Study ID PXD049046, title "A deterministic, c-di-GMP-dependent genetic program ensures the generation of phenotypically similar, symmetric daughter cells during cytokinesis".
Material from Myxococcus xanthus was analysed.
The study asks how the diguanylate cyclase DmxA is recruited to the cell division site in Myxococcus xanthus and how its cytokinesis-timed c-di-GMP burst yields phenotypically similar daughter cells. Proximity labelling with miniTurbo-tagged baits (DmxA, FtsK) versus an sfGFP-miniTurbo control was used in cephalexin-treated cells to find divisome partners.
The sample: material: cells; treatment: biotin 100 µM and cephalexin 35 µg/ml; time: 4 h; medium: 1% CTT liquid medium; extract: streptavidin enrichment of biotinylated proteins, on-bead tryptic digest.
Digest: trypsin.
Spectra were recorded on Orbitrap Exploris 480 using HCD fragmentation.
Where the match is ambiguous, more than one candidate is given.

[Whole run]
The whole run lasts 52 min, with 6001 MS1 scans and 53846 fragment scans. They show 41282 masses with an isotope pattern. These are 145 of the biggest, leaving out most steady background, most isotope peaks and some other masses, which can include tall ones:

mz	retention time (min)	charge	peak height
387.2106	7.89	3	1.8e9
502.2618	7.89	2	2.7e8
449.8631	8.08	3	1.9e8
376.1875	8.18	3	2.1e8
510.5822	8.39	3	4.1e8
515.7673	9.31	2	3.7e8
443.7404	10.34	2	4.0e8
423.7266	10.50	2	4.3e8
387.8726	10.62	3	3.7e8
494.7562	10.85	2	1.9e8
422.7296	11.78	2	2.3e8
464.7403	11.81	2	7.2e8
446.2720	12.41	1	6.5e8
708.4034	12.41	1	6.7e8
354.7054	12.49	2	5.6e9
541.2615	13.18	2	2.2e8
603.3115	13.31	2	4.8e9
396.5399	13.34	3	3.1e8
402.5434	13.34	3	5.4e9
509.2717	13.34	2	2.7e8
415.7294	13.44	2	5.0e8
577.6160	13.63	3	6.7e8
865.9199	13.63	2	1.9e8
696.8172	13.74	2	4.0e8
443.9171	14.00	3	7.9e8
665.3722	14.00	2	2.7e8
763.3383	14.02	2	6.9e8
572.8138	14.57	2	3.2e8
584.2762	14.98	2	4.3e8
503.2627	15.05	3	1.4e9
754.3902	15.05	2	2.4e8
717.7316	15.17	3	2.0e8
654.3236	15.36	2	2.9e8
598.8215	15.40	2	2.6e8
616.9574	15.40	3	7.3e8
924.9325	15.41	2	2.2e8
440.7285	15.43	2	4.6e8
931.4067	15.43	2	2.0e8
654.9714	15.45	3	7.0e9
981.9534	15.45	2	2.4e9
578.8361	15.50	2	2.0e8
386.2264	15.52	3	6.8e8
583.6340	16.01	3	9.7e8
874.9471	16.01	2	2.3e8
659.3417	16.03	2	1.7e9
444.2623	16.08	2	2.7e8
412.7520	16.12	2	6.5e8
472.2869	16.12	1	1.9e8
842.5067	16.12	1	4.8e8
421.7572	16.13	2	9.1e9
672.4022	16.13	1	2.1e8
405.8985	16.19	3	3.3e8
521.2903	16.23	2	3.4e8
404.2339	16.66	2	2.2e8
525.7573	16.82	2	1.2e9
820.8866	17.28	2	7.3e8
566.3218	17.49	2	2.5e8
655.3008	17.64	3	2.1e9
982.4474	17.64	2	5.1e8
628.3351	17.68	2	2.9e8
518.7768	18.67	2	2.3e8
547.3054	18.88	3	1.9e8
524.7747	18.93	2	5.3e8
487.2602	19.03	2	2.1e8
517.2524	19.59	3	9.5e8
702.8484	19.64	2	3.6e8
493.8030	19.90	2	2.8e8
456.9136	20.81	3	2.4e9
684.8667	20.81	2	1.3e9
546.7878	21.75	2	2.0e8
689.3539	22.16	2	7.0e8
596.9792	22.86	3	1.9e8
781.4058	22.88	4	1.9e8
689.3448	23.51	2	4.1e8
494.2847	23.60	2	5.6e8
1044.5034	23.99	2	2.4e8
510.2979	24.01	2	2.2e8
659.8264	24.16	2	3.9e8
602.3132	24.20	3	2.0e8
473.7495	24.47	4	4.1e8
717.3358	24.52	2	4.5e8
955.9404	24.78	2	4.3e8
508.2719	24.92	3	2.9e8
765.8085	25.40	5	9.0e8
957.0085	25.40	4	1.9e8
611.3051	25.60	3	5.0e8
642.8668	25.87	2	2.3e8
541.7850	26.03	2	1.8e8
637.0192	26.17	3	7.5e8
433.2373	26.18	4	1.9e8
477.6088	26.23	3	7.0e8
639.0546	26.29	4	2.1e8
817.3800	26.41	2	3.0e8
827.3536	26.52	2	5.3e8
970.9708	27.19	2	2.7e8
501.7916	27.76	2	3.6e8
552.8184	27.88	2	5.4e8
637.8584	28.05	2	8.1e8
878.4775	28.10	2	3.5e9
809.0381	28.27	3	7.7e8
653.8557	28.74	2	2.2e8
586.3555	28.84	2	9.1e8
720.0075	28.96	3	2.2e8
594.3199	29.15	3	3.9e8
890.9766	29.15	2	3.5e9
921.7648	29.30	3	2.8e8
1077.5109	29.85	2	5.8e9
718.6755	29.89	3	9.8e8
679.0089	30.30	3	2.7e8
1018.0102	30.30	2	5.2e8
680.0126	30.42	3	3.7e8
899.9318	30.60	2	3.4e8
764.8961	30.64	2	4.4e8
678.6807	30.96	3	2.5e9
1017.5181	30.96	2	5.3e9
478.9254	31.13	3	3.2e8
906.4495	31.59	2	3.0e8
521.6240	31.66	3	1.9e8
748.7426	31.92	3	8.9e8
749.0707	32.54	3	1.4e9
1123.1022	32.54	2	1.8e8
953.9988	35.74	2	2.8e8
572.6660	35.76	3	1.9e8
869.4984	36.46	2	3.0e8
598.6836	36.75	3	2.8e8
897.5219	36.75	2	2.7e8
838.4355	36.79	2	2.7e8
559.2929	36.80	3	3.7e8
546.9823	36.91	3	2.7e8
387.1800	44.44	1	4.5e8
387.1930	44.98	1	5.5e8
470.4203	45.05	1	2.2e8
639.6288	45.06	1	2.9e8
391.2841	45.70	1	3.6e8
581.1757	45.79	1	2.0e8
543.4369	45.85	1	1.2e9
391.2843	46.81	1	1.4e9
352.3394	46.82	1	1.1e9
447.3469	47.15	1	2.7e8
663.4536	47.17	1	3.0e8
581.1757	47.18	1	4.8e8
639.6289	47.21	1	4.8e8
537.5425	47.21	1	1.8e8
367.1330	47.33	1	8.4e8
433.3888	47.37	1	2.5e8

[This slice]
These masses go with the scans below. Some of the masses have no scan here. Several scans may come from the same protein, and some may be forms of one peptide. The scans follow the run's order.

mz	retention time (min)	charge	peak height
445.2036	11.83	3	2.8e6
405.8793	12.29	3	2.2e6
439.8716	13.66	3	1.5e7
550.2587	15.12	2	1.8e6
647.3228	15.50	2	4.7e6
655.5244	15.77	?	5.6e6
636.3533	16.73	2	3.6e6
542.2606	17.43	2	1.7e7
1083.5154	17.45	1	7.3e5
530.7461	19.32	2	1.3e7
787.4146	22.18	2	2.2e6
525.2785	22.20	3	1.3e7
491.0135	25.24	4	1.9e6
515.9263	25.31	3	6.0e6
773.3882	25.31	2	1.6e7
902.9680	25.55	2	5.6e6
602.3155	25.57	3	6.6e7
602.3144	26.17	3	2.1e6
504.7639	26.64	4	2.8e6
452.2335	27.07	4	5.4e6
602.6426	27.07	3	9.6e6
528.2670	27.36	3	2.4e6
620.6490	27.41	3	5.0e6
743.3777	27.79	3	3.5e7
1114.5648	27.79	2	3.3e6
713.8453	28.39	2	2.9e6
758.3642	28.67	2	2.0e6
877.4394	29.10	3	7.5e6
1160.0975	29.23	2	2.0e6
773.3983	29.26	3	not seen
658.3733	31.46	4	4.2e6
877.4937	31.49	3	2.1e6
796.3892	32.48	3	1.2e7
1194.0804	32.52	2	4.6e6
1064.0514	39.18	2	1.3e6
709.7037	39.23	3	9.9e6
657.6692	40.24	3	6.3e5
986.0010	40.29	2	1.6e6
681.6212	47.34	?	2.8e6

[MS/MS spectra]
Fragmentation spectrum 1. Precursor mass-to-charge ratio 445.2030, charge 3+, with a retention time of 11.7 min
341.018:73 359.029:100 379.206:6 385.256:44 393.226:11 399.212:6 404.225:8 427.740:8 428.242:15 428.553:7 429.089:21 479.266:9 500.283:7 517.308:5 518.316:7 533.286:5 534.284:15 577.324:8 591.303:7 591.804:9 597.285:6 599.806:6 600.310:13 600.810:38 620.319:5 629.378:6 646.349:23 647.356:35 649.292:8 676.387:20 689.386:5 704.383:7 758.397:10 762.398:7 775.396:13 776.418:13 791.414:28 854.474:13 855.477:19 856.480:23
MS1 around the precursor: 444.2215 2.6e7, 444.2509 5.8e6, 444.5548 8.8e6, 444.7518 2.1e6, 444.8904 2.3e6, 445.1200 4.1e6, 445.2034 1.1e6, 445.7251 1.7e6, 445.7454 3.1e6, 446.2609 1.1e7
Fragment annotation: 393.226 is y3; 597.285 is y5; 533.286 is y5-CH4SO; 620.319 is y6-CH4SO
Rank 1: AEHGPSASGM(+15.99)AFR [toss-up]

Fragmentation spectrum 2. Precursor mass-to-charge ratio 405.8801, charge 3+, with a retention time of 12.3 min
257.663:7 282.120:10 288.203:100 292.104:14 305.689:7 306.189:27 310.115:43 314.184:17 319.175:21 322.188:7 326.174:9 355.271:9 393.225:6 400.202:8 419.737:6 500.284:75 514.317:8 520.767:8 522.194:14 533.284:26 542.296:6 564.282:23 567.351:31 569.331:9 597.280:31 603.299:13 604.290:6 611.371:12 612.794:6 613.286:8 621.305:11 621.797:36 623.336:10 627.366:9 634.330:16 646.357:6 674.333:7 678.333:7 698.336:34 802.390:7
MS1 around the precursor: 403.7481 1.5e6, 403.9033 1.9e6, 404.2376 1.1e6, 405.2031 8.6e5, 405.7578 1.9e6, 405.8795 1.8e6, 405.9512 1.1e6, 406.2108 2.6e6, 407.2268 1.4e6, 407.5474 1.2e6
Fragment annotation: 322.188 is y2; 603.299 is y5; 674.333 is y6; 802.390 is y8; 542.296 is b6; 400.202 is parent-NH3^3
Rank 1: KGDLGAAGSHFR [very likely]

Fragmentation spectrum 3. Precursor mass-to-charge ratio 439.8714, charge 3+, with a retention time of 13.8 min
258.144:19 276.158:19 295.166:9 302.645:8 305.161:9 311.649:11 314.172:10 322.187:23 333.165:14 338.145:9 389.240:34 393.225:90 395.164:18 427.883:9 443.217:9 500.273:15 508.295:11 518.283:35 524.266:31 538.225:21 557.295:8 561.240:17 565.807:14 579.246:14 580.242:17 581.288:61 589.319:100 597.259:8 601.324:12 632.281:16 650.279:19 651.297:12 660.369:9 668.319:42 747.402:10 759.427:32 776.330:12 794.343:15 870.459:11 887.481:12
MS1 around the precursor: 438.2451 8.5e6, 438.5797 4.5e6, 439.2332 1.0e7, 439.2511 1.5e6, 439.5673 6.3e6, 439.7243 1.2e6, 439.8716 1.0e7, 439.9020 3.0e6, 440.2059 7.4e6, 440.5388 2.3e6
Fragment annotation: 322.187 is y2; 393.225 is y3; 524.266 is y4; 581.288 is y5; 668.319 is y6; 338.145 is b3; 395.164 is b4; 579.246 is b6; 794.343 is b9; 305.161 is y2-NH3; 651.297 is y6-NH3; 561.240 is b6-H2O; 632.281 is b7-H2O; 776.330 is b9-H2O
Rank 1: AEHGPSASGMAFR [near certain]
Probable second peptide in the scan: NADKQGLAELEK, charge 3, m/z 439.23; its peaks: 276.158 is y2; 389.240 is y3; 518.283 is y4; 589.319 is y5; 759.427 is y7; 887.481 is y8

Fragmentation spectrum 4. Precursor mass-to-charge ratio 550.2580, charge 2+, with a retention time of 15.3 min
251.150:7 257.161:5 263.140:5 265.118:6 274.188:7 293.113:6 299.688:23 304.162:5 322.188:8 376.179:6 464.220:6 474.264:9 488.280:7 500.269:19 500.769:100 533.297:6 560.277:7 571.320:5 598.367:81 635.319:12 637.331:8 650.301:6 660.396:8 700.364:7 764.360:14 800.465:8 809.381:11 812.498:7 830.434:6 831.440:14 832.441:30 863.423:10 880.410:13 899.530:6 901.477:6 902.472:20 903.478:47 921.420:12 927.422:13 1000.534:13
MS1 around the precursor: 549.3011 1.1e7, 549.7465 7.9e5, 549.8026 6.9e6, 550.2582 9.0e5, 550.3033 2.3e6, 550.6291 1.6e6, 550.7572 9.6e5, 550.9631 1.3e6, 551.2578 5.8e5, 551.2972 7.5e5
Fragment annotation: 304.162 is y2; 488.280 is y4; 635.319 is y5; 764.360 is y6; 927.422 is y7; 464.220 is y7^2; 571.320 is y5-CH4SO; 700.364 is y6-CH4SO; 863.423 is y7-CH4SO
Rank 1: TAYEM(+15.99)ALER [very likely]
Probable second peptide in the scan: LHNGNNTSTLPGAVVR, charge 3, m/z 550.63; its peaks: 251.150 is b2; 274.188 is y2; 598.367 is y6; 650.301 is b6; 812.498 is y8; 899.530 is y9

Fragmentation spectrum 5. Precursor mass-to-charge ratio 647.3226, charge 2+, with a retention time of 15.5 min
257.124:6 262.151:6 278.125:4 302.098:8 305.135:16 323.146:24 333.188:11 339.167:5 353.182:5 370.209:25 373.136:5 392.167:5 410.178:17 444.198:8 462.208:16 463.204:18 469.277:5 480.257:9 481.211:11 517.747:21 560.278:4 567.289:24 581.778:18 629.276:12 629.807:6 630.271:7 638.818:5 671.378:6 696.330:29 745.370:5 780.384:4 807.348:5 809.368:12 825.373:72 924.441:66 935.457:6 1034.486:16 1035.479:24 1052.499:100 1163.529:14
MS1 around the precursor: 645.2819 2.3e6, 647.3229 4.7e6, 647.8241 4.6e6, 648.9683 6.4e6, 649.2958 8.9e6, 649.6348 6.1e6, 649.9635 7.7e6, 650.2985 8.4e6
Fragment annotation: 262.151 is y2; 333.188 is y3; 480.257 is y4; 567.289 is y5; 696.330 is y6; 825.373 is y7; 924.441 is y8; 1052.499 is y9; 370.209 is b3; 469.277 is b4; 1034.486 is y9-H2O; 1035.479 is y9-NH3; 517.747 is y9-H2O^2; 1163.529 is y10-NH3; 581.778 is y10-H2O^2; 353.182 is b3-NH3; 638.818 is parent-NH3^2; 257.124 is internal QQ
Rank 1: LQQVEESFASR [near certain]

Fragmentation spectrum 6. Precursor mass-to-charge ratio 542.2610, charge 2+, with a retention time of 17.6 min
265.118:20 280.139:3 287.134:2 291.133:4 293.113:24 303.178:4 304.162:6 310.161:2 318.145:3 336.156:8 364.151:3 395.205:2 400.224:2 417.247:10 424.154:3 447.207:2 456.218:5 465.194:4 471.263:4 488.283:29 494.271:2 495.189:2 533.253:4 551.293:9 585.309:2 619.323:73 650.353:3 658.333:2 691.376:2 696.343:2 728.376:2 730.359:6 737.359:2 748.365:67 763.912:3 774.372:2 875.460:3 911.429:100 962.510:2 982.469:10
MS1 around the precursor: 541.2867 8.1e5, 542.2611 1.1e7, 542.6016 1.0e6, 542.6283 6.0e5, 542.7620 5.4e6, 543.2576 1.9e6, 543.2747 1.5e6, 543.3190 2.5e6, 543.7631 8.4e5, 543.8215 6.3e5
Relative to scan 4, the neutral mass is about 15.99 Da lighter. Shared peaks include scan 4's y2 and y4. Moved by the same mass, divided by the ion's charge: that scan's y5 to 619.323, y6 to 748.365, y7 to 911.429, y7^2 to 456.218.
Fragment annotation: 304.162 is y2; 417.247 is y3; 488.283 is y4; 619.323 is y5; 310.161 is y5^2; 748.365 is y6; 911.429 is y7; 456.218 is y7^2; 982.469 is y8; 336.156 is b3; 465.194 is b4; 287.134 is y2-NH3; 400.224 is y3-NH3; 471.263 is y4-NH3; 730.359 is y6-H2O; 447.207 is y7-H2O^2; 318.145 is b3-H2O; 533.253 is parent-H2O^2; 265.118 is internal YE-CO; 293.113 is internal YE; 364.151 is internal AYE; 424.154 is internal YEM; 495.189 is internal AYEM
Rank 1: TAYEMALER [near certain]

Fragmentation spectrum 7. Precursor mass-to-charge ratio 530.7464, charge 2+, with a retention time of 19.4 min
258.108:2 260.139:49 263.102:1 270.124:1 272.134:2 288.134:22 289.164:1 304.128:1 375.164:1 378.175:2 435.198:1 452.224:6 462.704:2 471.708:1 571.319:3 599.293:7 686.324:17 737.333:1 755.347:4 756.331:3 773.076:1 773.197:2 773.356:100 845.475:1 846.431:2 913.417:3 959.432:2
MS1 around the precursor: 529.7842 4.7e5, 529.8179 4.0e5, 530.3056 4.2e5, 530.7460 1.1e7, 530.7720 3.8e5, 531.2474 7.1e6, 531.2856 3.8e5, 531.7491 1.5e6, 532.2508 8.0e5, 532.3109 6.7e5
Fragment annotation: 289.164 is y2; 452.224 is y3; 599.293 is y4; 686.324 is y5; 773.356 is y6; 959.432 is y7; 288.134 is b2; 375.164 is b3; 272.134 is y2-NH3; 435.198 is y3-NH3; 755.347 is y6-H2O; 756.331 is y6-NH3; 378.175 is y6-H2O^2; 471.708 is y7-NH3^2; 270.124 is b2-H2O; 260.139 is a2
Rank 1: TWSSFYNR [near certain]

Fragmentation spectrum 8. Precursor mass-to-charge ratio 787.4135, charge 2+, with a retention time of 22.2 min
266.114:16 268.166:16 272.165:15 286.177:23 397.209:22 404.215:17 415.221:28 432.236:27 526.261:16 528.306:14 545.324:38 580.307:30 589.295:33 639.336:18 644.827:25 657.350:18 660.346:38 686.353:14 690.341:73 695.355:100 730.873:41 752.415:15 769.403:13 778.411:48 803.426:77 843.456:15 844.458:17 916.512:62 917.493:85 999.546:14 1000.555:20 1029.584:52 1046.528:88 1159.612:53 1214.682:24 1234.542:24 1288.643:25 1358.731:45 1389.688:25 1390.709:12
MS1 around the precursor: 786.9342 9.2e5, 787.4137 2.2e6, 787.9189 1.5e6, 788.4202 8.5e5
Fragment annotation: 432.236 is y3; 545.324 is y4; 660.346 is y5; 917.493 is y7; 1046.528 is y8; 1159.612 is y9; 580.307 is y9^2; 1288.643 is y10; 644.827 is y10^2; 1389.688 is y11; 695.355 is y11^2; 730.873 is y12^2; 286.177 is b3; 415.221 is b4; 528.306 is b5; 657.350 is b6; 686.353 is y11-H2O^2; 268.166 is b3-H2O; 397.209 is b4-H2O; 639.336 is b6-H2O; 778.411 is parent-H2O^2
Rank 1: LATELEEKDIAWR [near certain]
Probable second peptide in the scan: TLGSGQLLITGQAEGK, charge 2, m/z 786.93; its peaks: 404.215 is y4; 589.295 is y6; 690.341 is y7; 803.426 is y8; 916.512 is y9; 1214.682 is y12; 1358.731 is y14

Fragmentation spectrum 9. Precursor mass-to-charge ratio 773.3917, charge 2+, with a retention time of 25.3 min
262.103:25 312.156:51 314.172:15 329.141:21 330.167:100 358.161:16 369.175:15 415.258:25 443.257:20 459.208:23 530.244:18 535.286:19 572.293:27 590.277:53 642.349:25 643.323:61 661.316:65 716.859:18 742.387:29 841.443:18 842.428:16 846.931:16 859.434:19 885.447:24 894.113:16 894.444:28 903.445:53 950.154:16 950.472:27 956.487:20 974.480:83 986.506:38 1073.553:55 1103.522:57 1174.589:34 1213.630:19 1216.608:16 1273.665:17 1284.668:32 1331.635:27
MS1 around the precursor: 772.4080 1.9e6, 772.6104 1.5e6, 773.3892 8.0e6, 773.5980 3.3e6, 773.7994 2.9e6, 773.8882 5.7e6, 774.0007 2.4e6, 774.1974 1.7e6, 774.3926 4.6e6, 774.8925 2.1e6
Fragment annotation: 262.103 is y2; 590.277 is y5; 661.316 is y6; 903.445 is y8; 974.480 is y9; 1103.522 is y10; 1216.608 is y11; 1331.635 is y12; 330.167 is b3; 572.293 is b5; 643.323 is b6; 956.487 is b9; 1213.630 is b11; 1284.668 is b12; 312.156 is b3-H2O; 314.172 is internal LEA; 358.161 is internal DLE; 459.208 is internal TDLE
Rank 1: LTDLEAELAKEAQD [very likely]

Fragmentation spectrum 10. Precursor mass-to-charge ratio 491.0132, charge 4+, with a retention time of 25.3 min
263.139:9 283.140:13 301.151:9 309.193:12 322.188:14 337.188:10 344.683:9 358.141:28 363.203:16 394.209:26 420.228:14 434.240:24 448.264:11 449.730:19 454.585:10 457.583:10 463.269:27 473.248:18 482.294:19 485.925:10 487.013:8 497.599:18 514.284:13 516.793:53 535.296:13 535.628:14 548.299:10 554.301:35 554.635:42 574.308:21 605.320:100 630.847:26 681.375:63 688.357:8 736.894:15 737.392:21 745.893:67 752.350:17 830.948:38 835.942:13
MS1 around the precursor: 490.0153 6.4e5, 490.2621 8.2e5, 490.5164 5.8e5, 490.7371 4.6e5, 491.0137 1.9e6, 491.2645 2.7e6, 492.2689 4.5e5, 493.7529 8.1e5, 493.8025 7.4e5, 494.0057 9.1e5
Fragment annotation: 448.264 is y7^2; 516.793 is y8^2; 574.308 is y9^2; 630.847 is y10^2; 681.375 is y11^2; 454.585 is y11^3; 745.893 is y12^2; 497.599 is y12^3; 535.296 is y13^3; 830.948 is y14^2; 554.301 is y14^3; 301.151 is b3; 473.248 is b13^3; 736.894 is y12-H2O^2; 737.392 is y12-NH3^2; 283.140 is b3-H2O; 535.628 is y13^3 M+1; 554.635 is y14^3 M+1
Rank 1: NSVGLETLDHLTHNVRR [near certain]

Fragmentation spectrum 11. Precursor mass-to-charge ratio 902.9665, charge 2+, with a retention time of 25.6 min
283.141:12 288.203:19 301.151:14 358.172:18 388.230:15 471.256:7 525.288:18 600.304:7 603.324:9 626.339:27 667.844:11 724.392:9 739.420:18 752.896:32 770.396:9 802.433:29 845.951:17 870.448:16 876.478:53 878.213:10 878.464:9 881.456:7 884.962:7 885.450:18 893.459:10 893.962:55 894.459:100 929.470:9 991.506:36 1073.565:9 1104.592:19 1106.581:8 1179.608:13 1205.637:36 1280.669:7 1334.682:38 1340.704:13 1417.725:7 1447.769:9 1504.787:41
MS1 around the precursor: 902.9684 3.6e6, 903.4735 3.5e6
Relative to scan 10, this peptide measures about 156.11 Da lighter. The peaks in common include scan 10's b3. Moved by the same mass, divided by the ion's charge: scan 10's y11^2 to 603.324 (y10^2 here), y12^2 to 667.844 (y11^2 here), y14^2 to 752.896 (y13^2 here).
Fragment annotation: 388.230 is y3; 525.288 is y4; 626.339 is y5; 739.420 is y6; 876.478 is y7; 991.506 is y8; 1104.592 is y9; 1205.637 is y10; 603.324 is y10^2; 1334.682 is y11; 667.844 is y11^2; 1447.769 is y12; 724.392 is y12^2; 1504.787 is y13; 752.896 is y13^2; 802.433 is y14^2; 845.951 is y15^2; 301.151 is b3; 358.172 is b4; 471.256 is b5; 600.304 is b6; 929.470 is b9; 1179.608 is b11; 1417.725 is b13; 283.141 is b3-H2O; 893.962 is parent-H2O^2; 894.459 is parent-NH3^2
Rank 1: NSVGLETLDHLTHNVR [near certain]

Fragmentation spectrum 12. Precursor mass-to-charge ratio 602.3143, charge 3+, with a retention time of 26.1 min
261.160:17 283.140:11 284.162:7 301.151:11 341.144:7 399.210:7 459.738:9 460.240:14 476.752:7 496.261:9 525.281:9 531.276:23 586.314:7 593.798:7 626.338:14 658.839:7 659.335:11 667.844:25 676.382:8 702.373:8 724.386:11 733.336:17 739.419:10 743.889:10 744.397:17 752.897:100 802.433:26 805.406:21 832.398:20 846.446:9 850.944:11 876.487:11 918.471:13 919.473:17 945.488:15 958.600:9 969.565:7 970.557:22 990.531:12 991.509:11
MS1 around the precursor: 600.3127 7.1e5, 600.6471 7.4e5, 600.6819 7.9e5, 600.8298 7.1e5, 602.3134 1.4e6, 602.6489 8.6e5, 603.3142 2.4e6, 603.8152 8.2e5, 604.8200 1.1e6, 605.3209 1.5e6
The same neutral mass as scan 11, in a different charge state. Shared peaks include scan 11's y5, y6, y7, y8, y11^2, y12^2, y13^2 and y14^2.
Fragment annotation: 626.338 is y5; 739.419 is y6; 876.487 is y7; 991.509 is y8; 496.261 is y8^2; 667.844 is y11^2; 724.386 is y12^2; 752.897 is y13^2; 802.433 is y14^2; 301.151 is b3; 658.839 is y11-H2O^2; 659.335 is y11-NH3^2; 743.889 is y13-H2O^2; 283.140 is b3-H2O; 341.144 is b4-NH3; 744.397 is y13-H2O^2 M+1
Rank 1: NSVGLETLDHLTHNVR [near certain]

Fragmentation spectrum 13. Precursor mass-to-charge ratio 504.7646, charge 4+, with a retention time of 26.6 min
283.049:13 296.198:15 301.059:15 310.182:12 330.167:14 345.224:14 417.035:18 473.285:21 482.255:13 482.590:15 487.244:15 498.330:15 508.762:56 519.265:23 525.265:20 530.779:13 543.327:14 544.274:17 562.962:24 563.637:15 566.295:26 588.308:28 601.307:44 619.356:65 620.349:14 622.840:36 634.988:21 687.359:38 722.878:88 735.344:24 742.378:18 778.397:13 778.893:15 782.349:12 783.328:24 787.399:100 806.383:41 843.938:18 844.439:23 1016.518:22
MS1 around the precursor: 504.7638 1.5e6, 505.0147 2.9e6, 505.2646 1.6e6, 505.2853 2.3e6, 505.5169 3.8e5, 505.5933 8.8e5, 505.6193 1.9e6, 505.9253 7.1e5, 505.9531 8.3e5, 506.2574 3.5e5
Fragment annotation: 530.779 is y9^2; 566.295 is y10^2; 622.840 is y11^2; 687.359 is y12^2; 722.878 is y13^2; 482.255 is y13^3; 787.399 is y14^2; 525.265 is y14^3; 843.938 is y15^2; 562.962 is y15^3; 601.307 is y16^3; 634.988 is y17^3; 330.167 is b3; 778.397 is y14-H2O^2; 778.893 is y14-NH3^2; 482.590 is y13^3 M+1; 844.439 is y15^2 M+1
Rank 1: LTDLEAELAKEAQDASRR [near certain]
Probable second peptide in the scan: VTLIAPIAM(+15.99)DQGLR, charge 3, m/z 505.29; its peaks: 345.224 is y3; 473.285 is y4; 498.330 is b5; 588.308 is y5; 735.344 is y6; 806.383 is y7; 1016.518 is y9

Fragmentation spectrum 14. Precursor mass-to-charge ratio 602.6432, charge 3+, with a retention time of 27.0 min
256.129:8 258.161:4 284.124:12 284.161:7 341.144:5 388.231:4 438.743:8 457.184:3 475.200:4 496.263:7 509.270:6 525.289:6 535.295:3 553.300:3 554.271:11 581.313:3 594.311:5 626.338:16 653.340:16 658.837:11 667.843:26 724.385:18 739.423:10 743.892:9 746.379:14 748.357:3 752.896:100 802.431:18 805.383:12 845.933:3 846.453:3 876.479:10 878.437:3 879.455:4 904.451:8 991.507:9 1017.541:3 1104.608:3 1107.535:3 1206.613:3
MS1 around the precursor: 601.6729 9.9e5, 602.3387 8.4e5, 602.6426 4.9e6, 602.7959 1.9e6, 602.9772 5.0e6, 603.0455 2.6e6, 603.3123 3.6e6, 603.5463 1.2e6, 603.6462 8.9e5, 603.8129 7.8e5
Relative to scan 12, the neutral mass is about 0.99 Da heavier. The peaks in common include that scan's y5, y6, y7, y8, y11^2, y12^2, y13^2 and y14^2.
Fragment annotation: 388.231 is y3; 525.289 is y4; 626.338 is y5; 739.423 is y6; 876.479 is y7; 438.743 is y7^2; 991.507 is y8; 667.843 is y11^2; 724.385 is y12^2; 752.896 is y13^2; 802.431 is y14^2; 658.837 is y11-H2O^2; 743.892 is y13-H2O^2; 284.124 is b3-H2O; 341.144 is b4-H2O
Rank 1: N(+0.98)SVGLETLDHLTHNVR [near certain]

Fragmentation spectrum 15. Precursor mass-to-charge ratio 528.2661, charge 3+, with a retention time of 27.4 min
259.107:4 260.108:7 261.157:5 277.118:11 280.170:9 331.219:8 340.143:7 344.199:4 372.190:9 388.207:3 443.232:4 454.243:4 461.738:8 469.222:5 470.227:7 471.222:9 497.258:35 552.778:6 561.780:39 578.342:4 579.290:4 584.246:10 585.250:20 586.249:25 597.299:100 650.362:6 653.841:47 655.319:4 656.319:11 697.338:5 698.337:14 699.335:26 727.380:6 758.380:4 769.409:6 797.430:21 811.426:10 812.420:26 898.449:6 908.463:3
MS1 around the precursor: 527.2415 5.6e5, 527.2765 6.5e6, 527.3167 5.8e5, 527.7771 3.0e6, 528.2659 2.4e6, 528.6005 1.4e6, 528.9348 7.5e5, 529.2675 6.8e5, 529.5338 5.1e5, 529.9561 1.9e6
Fragment annotation: 331.219 is y2; 280.170 is y4^2; 388.207 is y6^2; 461.738 is y7^2; 497.258 is y8^2; 561.780 is y9^2; 597.299 is y10^2; 653.841 is y11^2; 727.380 is y12^2; 277.118 is b2; 758.380 is y6-NH3; 552.778 is y9-H2O^2; 259.107 is b2-H2O; 372.190 is b3-H2O; 443.232 is b4-H2O
Rank 1: EFIAEAFTDVERR [near certain]

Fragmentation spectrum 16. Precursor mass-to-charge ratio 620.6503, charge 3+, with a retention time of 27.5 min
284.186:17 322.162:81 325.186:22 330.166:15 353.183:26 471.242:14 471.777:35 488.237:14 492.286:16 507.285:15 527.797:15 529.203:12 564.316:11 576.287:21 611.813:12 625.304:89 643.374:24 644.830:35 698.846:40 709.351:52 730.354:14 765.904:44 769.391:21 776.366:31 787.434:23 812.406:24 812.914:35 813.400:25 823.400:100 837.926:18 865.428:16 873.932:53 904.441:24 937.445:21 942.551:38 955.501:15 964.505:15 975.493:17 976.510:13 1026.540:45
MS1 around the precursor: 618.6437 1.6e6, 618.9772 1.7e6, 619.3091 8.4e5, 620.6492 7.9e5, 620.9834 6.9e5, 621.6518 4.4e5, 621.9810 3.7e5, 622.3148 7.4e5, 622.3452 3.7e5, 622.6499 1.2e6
Relative to scan 13, the neutral mass is about 156.10 Da lighter. Shared peaks include that scan's b3. Shifted by that mass, divided by the ion's charge: that scan's y10^2 to 488.237 (y9^2 here), y13^2 to 644.830 (y12^2 here), y14^2 to 709.351 (y13^2 here), y15^2 to 765.904 (y14^2 here).
Fragment annotation: 776.366 is y7; 904.441 is y8; 975.493 is y9; 488.237 is y9^2; 644.830 is y12^2; 709.351 is y13^2; 765.904 is y14^2; 823.400 is y15^2; 873.932 is y16^2; 330.166 is b3; 865.428 is y16-NH3^2
Rank 1: LTDLEAELAKEAQDASR [near certain]

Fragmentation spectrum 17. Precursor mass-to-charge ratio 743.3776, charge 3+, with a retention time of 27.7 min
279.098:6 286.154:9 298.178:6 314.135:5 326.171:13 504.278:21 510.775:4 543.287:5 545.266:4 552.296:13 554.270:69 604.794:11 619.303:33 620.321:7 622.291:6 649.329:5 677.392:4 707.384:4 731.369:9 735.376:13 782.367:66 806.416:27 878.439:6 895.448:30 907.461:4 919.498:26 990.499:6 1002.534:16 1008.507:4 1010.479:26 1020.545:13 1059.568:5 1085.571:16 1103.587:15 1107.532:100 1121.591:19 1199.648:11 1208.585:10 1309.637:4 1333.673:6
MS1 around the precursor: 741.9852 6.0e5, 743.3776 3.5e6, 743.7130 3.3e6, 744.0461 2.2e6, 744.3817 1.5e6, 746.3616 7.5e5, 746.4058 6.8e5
Fragment annotation: 504.278 is y4; 619.303 is y5; 782.367 is y6; 895.448 is y7; 1010.479 is y8; 1107.532 is y9; 554.270 is y9^2; 1208.585 is y10; 604.794 is y10^2; 1309.637 is y11; 622.291 is b6; 735.376 is b7; 806.416 is b8; 919.498 is b9; 1020.545 is b10; 510.775 is b10^2; 1121.591 is b11; 1333.673 is b13; 286.154 is y2-H2O; 545.266 is y9-H2O^2; 1002.534 is b10-H2O; 1103.587 is b11-H2O; 552.296 is b11-H2O^2; 707.384 is a7; 279.098 is internal YD; 314.135 is internal TPD; 326.171 is internal PDI
Rank 1: GEGIQHLALTTPDIYDTVER [near certain]

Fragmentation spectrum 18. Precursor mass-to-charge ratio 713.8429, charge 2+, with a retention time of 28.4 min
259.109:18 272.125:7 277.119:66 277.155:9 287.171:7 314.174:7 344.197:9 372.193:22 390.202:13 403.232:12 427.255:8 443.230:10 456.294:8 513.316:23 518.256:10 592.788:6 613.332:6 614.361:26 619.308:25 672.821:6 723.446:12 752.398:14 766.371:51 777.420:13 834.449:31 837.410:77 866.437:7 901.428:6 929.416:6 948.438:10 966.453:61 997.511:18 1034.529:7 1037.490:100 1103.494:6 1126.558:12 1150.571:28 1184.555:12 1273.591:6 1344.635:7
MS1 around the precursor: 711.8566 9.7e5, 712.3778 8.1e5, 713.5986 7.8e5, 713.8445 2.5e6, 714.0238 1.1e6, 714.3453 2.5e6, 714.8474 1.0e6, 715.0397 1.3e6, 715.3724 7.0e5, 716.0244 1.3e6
Fragment annotation: 403.232 is y3; 518.256 is y4; 619.308 is y5; 766.371 is y6; 837.410 is y7; 966.453 is y8; 1037.490 is y9; 1150.571 is y10; 277.119 is b2; 390.202 is b3; 948.438 is y8-H2O; 259.109 is b2-H2O; 372.193 is b3-H2O; 443.230 is b4-H2O; 272.125 is internal AEA; 314.174 is internal IAE
Rank 1: EFIAEAFTDVER [near certain]
Probable second peptide in the scan: GTGVISAEDAIEYGYTGPALR, charge 3, m/z 714.02; its peaks: 456.294 is y4; 513.316 is y5; 614.361 is y6; 834.449 is y8; 901.428 is b10; 997.511 is y9; 1126.558 is y10

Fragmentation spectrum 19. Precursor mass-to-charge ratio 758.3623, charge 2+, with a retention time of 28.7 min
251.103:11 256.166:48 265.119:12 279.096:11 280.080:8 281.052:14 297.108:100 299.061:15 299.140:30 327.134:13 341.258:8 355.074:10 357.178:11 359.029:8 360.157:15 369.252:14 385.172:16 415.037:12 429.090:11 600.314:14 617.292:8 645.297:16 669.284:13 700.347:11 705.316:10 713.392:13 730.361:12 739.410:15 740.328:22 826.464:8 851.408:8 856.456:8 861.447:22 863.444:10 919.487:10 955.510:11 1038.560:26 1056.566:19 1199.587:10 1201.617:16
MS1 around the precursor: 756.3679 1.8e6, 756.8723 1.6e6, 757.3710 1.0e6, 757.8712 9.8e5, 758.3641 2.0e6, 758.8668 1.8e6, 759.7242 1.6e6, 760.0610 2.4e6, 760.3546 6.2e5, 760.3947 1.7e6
Fragment annotation: 297.108 is y2; 256.166 is b3; 369.252 is b4; 713.392 is b7; 826.464 is b8; 955.510 is b9; 1056.566 is b10; 279.096 is y2-H2O; 1038.560 is b10-H2O; 1201.617 is b11-H2O; 341.258 is a4; 265.119 is internal TY; 299.140 is internal YY-CO; 327.134 is internal YY; 357.178 is internal LQD
Rank 1: GVVLQDTLETYYD [near certain]

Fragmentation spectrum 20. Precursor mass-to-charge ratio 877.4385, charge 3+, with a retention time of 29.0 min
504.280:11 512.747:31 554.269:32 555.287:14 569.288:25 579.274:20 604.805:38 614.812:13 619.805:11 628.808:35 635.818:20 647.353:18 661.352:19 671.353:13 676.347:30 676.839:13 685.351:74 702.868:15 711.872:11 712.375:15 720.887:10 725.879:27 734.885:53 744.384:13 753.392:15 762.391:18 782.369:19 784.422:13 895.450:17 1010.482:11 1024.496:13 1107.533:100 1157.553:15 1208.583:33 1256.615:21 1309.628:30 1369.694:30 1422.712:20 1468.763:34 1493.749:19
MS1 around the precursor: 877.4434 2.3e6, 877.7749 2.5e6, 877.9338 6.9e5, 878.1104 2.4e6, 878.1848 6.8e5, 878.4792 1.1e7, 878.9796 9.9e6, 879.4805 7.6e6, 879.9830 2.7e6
Relative to scan 17, the neutral mass is about 402.18 Da heavier. The peaks in common include that scan's y4, y6, y7, y8, y9, y9^2 and y11. Shifted by that mass, divided by the ion's charge: scan 17's b6 to 1024.496 (b9 here), b10^2 to 711.872 (b13^2 here).
Fragment annotation: 504.280 is y4; 782.369 is y6; 895.450 is y7; 1010.482 is y8; 1107.533 is y9; 554.269 is y9^2; 1309.628 is y11; 1493.749 is y13; 1024.496 is b9; 512.747 is b9^2; 569.288 is b10^2; 604.805 is b11^2; 661.352 is b12^2; 711.872 is b13^2; 762.391 is b14^2; 702.868 is b13-H2O^2; 753.392 is b14-H2O^2; 712.375 is b13^2 M+1
Rank 1: (-17.03)-QYKGEGIQHLALTTPDIYDTVER [very likely]

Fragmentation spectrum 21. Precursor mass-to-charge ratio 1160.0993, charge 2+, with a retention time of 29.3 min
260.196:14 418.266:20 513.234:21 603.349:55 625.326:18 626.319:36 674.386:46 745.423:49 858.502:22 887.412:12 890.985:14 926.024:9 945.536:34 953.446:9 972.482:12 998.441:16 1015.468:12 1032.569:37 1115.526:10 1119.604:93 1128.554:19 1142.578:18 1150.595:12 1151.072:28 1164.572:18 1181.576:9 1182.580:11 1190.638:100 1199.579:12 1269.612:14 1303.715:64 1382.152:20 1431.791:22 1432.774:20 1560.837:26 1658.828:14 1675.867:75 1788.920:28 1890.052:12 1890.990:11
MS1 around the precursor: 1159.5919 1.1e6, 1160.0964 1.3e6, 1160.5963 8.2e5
Fragment annotation: 260.196 is y2; 418.266 is y4; 603.349 is y6; 674.386 is y7; 745.423 is y8; 858.502 is y9; 945.536 is y10; 1032.569 is y11; 1119.604 is y12; 1190.638 is y13; 1303.715 is y14; 1431.791 is y15; 1560.837 is y16; 1675.867 is y17; 1788.920 is y18; 887.412 is b9; 1015.468 is b10; 1128.554 is b11; 1199.579 is b12; 1658.828 is y17-NH3; 513.234 is b6-NH3; 625.326 is b7-H2O; 626.319 is b7-NH3; 998.441 is b10-NH3; 1181.576 is b12-H2O; 1182.580 is b12-NH3; 1269.612 is b13-NH3; 1150.595 is parent-H2O^2; 1151.072 is parent-NH3^2
Rank 1: GSLGNTIDEQLASSSLAAGQSALK picked at isotope +1 [near certain]

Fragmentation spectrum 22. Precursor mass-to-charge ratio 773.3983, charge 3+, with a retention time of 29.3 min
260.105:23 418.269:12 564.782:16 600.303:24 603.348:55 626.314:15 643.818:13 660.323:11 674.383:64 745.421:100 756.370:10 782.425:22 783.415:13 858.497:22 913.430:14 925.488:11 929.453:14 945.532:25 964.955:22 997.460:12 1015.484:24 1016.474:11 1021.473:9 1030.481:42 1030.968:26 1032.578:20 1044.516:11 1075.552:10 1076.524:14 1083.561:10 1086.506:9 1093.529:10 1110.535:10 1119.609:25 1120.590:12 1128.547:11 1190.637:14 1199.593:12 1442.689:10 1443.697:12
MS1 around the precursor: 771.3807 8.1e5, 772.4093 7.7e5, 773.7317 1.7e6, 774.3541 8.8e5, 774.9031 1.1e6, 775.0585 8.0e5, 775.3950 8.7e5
Fragment annotation: 418.269 is y4; 603.348 is y6; 674.383 is y7; 745.421 is y8; 858.497 is y9; 945.532 is y10; 1032.578 is y11; 1119.609 is y12; 1190.637 is y13; 1015.484 is b10; 1128.547 is b11; 1199.593 is b12; 626.314 is b7-NH3; 997.460 is b10-H2O; 1110.535 is b11-H2O; 1442.689 is b15-H2O; 1443.697 is b15-H2O M+1
Rank 1: GSLGNTIDEQLASSSLAAGQSALK [very likely]

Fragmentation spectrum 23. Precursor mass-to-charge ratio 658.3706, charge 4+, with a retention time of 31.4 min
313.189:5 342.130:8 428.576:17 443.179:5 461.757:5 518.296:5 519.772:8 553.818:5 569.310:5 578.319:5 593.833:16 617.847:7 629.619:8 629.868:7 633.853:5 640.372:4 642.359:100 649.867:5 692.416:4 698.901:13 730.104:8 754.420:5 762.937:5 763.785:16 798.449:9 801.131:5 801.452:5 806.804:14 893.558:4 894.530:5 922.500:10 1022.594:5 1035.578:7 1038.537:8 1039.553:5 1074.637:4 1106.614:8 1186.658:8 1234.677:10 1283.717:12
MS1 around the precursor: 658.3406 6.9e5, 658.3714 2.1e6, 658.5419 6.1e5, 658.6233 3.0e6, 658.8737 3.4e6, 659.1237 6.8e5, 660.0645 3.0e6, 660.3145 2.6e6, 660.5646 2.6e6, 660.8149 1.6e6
Fragment annotation: 1186.658 is y10; 593.833 is y10^2; 1283.717 is y11; 642.359 is y11^2; 428.576 is y11^3; 698.901 is y12^2; 762.937 is y13^2; 798.449 is y14^2; 640.372 is y17^3; 692.416 is y18^3; 730.104 is y19^3; 763.785 is y20^3; 806.804 is y21^3; 629.619 is y22^4; 342.130 is b3; 443.179 is b4; 922.500 is b8; 461.757 is b8^2; 1035.578 is b9; 518.296 is b9^2; 1106.614 is b10; 553.818 is b10^2; 1234.677 is b11; 617.847 is b11^2; 633.853 is y11-NH3^2; 754.420 is y13-NH3^2; 313.189 is internal IAQ; 629.868 is y22^4 M+1
Rank 1: DPETIRPLIAQLPPLNRPAYEVK [near certain]

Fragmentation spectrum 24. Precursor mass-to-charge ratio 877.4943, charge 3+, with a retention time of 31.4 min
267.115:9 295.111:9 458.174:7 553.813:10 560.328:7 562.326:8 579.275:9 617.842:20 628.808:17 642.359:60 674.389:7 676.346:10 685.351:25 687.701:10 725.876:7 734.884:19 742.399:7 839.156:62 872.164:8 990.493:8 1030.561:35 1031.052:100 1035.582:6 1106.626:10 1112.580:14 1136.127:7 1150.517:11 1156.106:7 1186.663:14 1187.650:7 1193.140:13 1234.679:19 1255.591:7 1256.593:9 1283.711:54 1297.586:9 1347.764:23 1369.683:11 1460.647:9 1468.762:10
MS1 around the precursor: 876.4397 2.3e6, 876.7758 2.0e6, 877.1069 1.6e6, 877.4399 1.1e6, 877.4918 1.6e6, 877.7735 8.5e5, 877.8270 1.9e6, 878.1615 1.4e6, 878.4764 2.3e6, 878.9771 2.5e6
The same neutral mass as scan 23, in a different charge state and at about the same time. The peaks in common include that scan's b9, b10, b10^2, b11, b11^2, y10, y11 and y11^2.
Fragment annotation: 1186.663 is y10; 1283.711 is y11; 642.359 is y11^2; 839.156 is y22^3; 1035.582 is b9; 1106.626 is b10; 553.813 is b10^2; 1234.679 is b11; 617.842 is b11^2; 1347.764 is b12; 674.389 is b12^2; 1193.140 is b21^2
Rank 1: DPETIRPLIAQLPPLNRPAYEVK [very likely]
Probable second peptide in the scan: MYYFC(+57.02)MQAAEELAK, charge 2, m/z 877.88; its peaks: 295.111 is b2; 458.174 is b3; 990.493 is y9; 1150.517 is y10; 1297.586 is y11; 1460.647 is y12

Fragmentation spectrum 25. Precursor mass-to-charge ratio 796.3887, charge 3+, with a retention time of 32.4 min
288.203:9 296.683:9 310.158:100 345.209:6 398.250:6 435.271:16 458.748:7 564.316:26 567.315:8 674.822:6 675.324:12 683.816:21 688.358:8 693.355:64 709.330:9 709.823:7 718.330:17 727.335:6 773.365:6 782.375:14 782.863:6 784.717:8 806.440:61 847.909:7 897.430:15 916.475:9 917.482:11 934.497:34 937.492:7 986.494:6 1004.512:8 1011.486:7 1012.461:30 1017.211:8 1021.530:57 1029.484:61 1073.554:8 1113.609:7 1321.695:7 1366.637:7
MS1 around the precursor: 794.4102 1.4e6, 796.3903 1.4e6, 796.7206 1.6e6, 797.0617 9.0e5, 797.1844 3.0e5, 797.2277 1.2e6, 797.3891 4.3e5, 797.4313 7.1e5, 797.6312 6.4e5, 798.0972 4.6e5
Fragment annotation: 288.203 is y2; 435.271 is y3; 564.316 is y4; 693.355 is y5; 806.440 is y6; 934.497 is y7; 1021.530 is y8; 688.358 is y9^2; 567.315 is b5; 897.430 is b8; 1012.461 is b9; 1366.637 is b10; 683.816 is b10^2; 727.335 is b11^2; 847.909 is b13^2; 917.482 is y7-NH3; 458.748 is y7-H2O^2; 1004.512 is y8-NH3; 674.822 is b10-H2O^2; 718.330 is b11-H2O^2; 782.863 is b12-NH3^2
Rank 1: IPLNESQDDK(+226.08)SQIEEFIR [very likely]

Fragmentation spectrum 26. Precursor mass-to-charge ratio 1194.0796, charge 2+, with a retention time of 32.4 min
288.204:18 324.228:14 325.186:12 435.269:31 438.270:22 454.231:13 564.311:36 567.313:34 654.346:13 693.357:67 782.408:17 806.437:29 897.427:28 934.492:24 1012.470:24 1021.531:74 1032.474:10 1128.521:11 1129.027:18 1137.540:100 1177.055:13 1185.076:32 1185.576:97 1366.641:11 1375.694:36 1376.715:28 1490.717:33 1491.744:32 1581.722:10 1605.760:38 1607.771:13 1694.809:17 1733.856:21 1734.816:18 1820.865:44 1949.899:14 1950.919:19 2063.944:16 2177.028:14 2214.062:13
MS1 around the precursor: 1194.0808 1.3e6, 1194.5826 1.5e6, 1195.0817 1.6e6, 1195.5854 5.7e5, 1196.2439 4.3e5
Same neutral mass as scan 25, at another charge and at about the same time. The peaks in common include that scan's b10, y2, y3, y4, y5, y6, y7 and y8.
Fragment annotation: 288.204 is y2; 435.269 is y3; 564.311 is y4; 693.357 is y5; 806.437 is y6; 934.492 is y7; 1021.531 is y8; 1375.694 is y9; 1490.717 is y10; 1605.760 is y11; 1820.865 is y13; 1949.899 is y14; 2063.944 is y15; 1032.474 is y15^2; 2177.028 is y16; 1137.540 is y17^2; 324.228 is b3; 438.270 is b4; 567.313 is b5; 654.346 is b6; 782.408 is b7; 897.427 is b8; 1012.470 is b9; 1366.641 is b10; 1581.722 is b12; 1694.809 is b13; 1128.521 is y17-H2O^2; 1129.027 is y17-NH3^2; 1185.076 is parent-H2O^2; 1185.576 is parent-NH3^2; 325.186 is internal PLN; 454.231 is internal PLNE
Rank 1: IPLNESQDDK(+226.08)SQIEEFIR [very likely]

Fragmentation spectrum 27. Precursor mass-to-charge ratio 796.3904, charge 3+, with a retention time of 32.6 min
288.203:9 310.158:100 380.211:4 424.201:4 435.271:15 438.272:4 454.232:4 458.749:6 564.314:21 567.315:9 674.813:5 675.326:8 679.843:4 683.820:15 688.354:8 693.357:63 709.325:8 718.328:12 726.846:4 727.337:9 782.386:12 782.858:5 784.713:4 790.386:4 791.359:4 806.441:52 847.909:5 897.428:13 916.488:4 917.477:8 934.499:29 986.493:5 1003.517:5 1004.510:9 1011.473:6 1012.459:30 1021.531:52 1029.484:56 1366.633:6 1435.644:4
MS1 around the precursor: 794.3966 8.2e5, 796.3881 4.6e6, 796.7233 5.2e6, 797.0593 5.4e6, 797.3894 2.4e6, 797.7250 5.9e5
Same neutral mass as scan 26, at another charge and at about the same time. Recurring here: that scan's b10, y2, y3, y4, y5, y6, y7 and y8.
Fragment annotation: 288.203 is y2; 435.271 is y3; 564.314 is y4; 693.357 is y5; 806.441 is y6; 934.499 is y7; 1021.531 is y8; 688.354 is y9^2; 438.272 is b4; 567.315 is b5; 897.428 is b8; 1012.459 is b9; 1366.633 is b10; 683.820 is b10^2; 727.337 is b11^2; 791.359 is b12^2; 847.909 is b13^2; 916.488 is y7-H2O; 917.477 is y7-NH3; 458.749 is y7-H2O^2; 1003.517 is y8-H2O; 1004.510 is y8-NH3; 679.843 is y9-NH3^2; 674.813 is b10-H2O^2; 1435.644 is b11-H2O; 718.328 is b11-H2O^2; 782.858 is b12-NH3^2; 790.386 is parent-H2O^3; 454.232 is internal PLNE
Rank 1: IPLNESQDDK(+226.08)SQIEEFIR [very likely]

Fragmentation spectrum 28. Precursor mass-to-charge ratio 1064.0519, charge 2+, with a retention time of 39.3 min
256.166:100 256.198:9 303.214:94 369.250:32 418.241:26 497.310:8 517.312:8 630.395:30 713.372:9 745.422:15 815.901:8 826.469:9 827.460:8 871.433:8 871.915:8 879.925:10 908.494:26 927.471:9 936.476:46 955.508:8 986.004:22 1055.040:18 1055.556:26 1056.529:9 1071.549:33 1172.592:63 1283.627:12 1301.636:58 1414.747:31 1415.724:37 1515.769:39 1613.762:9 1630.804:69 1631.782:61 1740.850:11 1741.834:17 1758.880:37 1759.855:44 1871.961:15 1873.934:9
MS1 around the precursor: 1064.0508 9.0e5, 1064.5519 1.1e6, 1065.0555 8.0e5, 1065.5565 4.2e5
Relative to scan 19, this peptide measures about 611.38 Da heavier. Recurring here: scan 19's b3, b4, b8 and b9. Moved by the same mass: scan 19's y2 to 908.494 (y7 here).
Fragment annotation: 303.214 is y2; 418.241 is y3; 517.312 is y4; 630.395 is y5; 745.422 is y6; 908.494 is y7; 1071.549 is y8; 1172.592 is y9; 1301.636 is y10; 1414.747 is y11; 1515.769 is y12; 1630.804 is y13; 815.901 is y13^2; 1758.880 is y14; 879.925 is y14^2; 1871.961 is y15; 936.476 is y15^2; 986.004 is y16^2; 256.166 is b3; 369.250 is b4; 497.310 is b5; 713.372 is b7; 826.469 is b8; 955.508 is b9; 1283.627 is y10-H2O; 1613.762 is y13-NH3; 1740.850 is y14-H2O; 1741.834 is y14-NH3; 871.433 is y14-NH3^2; 927.471 is y15-H2O^2; 1055.040 is parent-H2O^2; 1055.556 is parent-NH3^2
Rank 1: GVVLQDTLETYYDLVDKR [near certain]

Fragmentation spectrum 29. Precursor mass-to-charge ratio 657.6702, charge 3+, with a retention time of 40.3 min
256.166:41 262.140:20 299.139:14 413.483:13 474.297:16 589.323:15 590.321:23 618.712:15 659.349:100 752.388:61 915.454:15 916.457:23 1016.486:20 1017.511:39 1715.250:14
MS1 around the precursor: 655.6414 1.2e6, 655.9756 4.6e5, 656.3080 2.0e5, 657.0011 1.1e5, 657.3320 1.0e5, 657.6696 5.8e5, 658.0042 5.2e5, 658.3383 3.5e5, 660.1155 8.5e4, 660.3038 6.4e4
Compared with scan 28, the neutral mass is about 156.10 Da lighter. Recurring here: scan 28's b3. Shifted by that mass: that scan's y3 to 262.140 (y2 here), y5 to 474.297 (y4 here), y6 to 589.323 (y5 here), y7 to 752.388 (y6 here), y8 to 915.454 (y7 here).
Fragment annotation: 262.140 is y2; 474.297 is y4; 589.323 is y5; 752.388 is y6; 915.454 is y7; 1016.486 is y8; 256.166 is b3
Rank 1: GVVLQDTLETYYDLVDK [very likely]

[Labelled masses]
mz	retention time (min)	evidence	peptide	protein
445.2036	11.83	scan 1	AEHGPSASGM(+15.99)AFR (uncertain)	hppD, if the peptide is right
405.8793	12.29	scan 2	KGDLGAAGSHFR	FHA domain/tetratricopeptide repeat protein (Q1D9D4)
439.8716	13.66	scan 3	AEHGPSASGMAFR	hppD
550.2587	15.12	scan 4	TAYEM(+15.99)ALER	hppD
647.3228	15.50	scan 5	LQQVEESFASR	FHA domain/tetratricopeptide repeat protein (Q1D9D4)
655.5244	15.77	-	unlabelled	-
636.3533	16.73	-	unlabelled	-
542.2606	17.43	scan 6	TAYEMALER	hppD
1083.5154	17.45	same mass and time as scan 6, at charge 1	TAYEMALER	hppD
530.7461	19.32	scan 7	TWSSFYNR	hppD
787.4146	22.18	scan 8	LATELEEKDIAWR	FHA domain/tetratricopeptide repeat protein (Q1D9D4)
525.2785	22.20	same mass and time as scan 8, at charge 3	LATELEEKDIAWR	FHA domain/tetratricopeptide repeat protein (Q1D9D4)
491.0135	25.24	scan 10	NSVGLETLDHLTHNVRR	hppD
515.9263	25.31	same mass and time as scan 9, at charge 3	LTDLEAELAKEAQD	FHA domain/tetratricopeptide repeat protein (Q1D9D4)
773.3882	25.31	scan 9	LTDLEAELAKEAQD	FHA domain/tetratricopeptide repeat protein (Q1D9D4)
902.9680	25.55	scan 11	NSVGLETLDHLTHNVR	hppD
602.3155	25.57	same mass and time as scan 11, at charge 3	NSVGLETLDHLTHNVR	hppD
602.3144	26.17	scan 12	NSVGLETLDHLTHNVR	hppD
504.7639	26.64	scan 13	LTDLEAELAKEAQDASRR	FHA domain/tetratricopeptide repeat protein (Q1D9D4)
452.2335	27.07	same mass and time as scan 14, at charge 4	N(+0.98)SVGLETLDHLTHNVR	hppD
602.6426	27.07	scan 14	N(+0.98)SVGLETLDHLTHNVR	hppD
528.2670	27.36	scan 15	EFIAEAFTDVERR	FHA domain/tetratricopeptide repeat protein (Q1D9D4)
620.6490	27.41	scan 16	LTDLEAELAKEAQDASR	FHA domain/tetratricopeptide repeat protein (Q1D9D4)
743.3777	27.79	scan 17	GEGIQHLALTTPDIYDTVER	hppD
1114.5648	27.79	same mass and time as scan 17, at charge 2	GEGIQHLALTTPDIYDTVER	hppD
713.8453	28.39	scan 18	EFIAEAFTDVER	FHA domain/tetratricopeptide repeat protein (Q1D9D4)
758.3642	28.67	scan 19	GVVLQDTLETYYD	hppD
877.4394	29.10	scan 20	(-17.03)-QYKGEGIQHLALTTPDIYDTVER	hppD
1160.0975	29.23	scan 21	GSLGNTIDEQLASSSLAAGQSALK picked at isotope +1	FHA domain/tetratricopeptide repeat protein (Q1D9D4)
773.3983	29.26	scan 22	GSLGNTIDEQLASSSLAAGQSALK	FHA domain/tetratricopeptide repeat protein (Q1D9D4)
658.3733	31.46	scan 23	DPETIRPLIAQLPPLNRPAYEVK	FHA domain/tetratricopeptide repeat protein (Q1D9D4)
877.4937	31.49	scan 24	DPETIRPLIAQLPPLNRPAYEVK	FHA domain/tetratricopeptide repeat protein (Q1D9D4)
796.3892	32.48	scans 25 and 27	IPLNESQDDK(+226.08)SQIEEFIR	hppD
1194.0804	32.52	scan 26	IPLNESQDDK(+226.08)SQIEEFIR	hppD
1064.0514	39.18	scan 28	GVVLQDTLETYYDLVDKR	hppD
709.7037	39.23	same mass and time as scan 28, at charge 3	GVVLQDTLETYYDLVDKR	hppD
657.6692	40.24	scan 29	GVVLQDTLETYYDLVDK	hppD
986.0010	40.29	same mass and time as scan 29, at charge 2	GVVLQDTLETYYDLVDK	hppD
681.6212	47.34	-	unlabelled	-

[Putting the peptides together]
- Scans 2, 5, 8, 9, 13, 15, 16, 18, 21, 22, 23 and 24: 10 peptides of FHA domain/tetratricopeptide repeat protein (MXAN_2520, Q1D9D4). These scans cover residues 427-491, 509-521 and 598-633 of its 704 residues.
- Scans 3, 4, 6, 7, 10, 11, 12, 14, 17, 19, 20, 25, 26, 27, 28 and 29: 11 peptides of 4-hydroxyphenylpyruvate dioxygenase (hppD, Q1D8M0). These scans cover residues 72-84, 90-98, 154-170, 175-182, 215-255 and 260-277 of its 354 residues. Scan 1 may belong here too.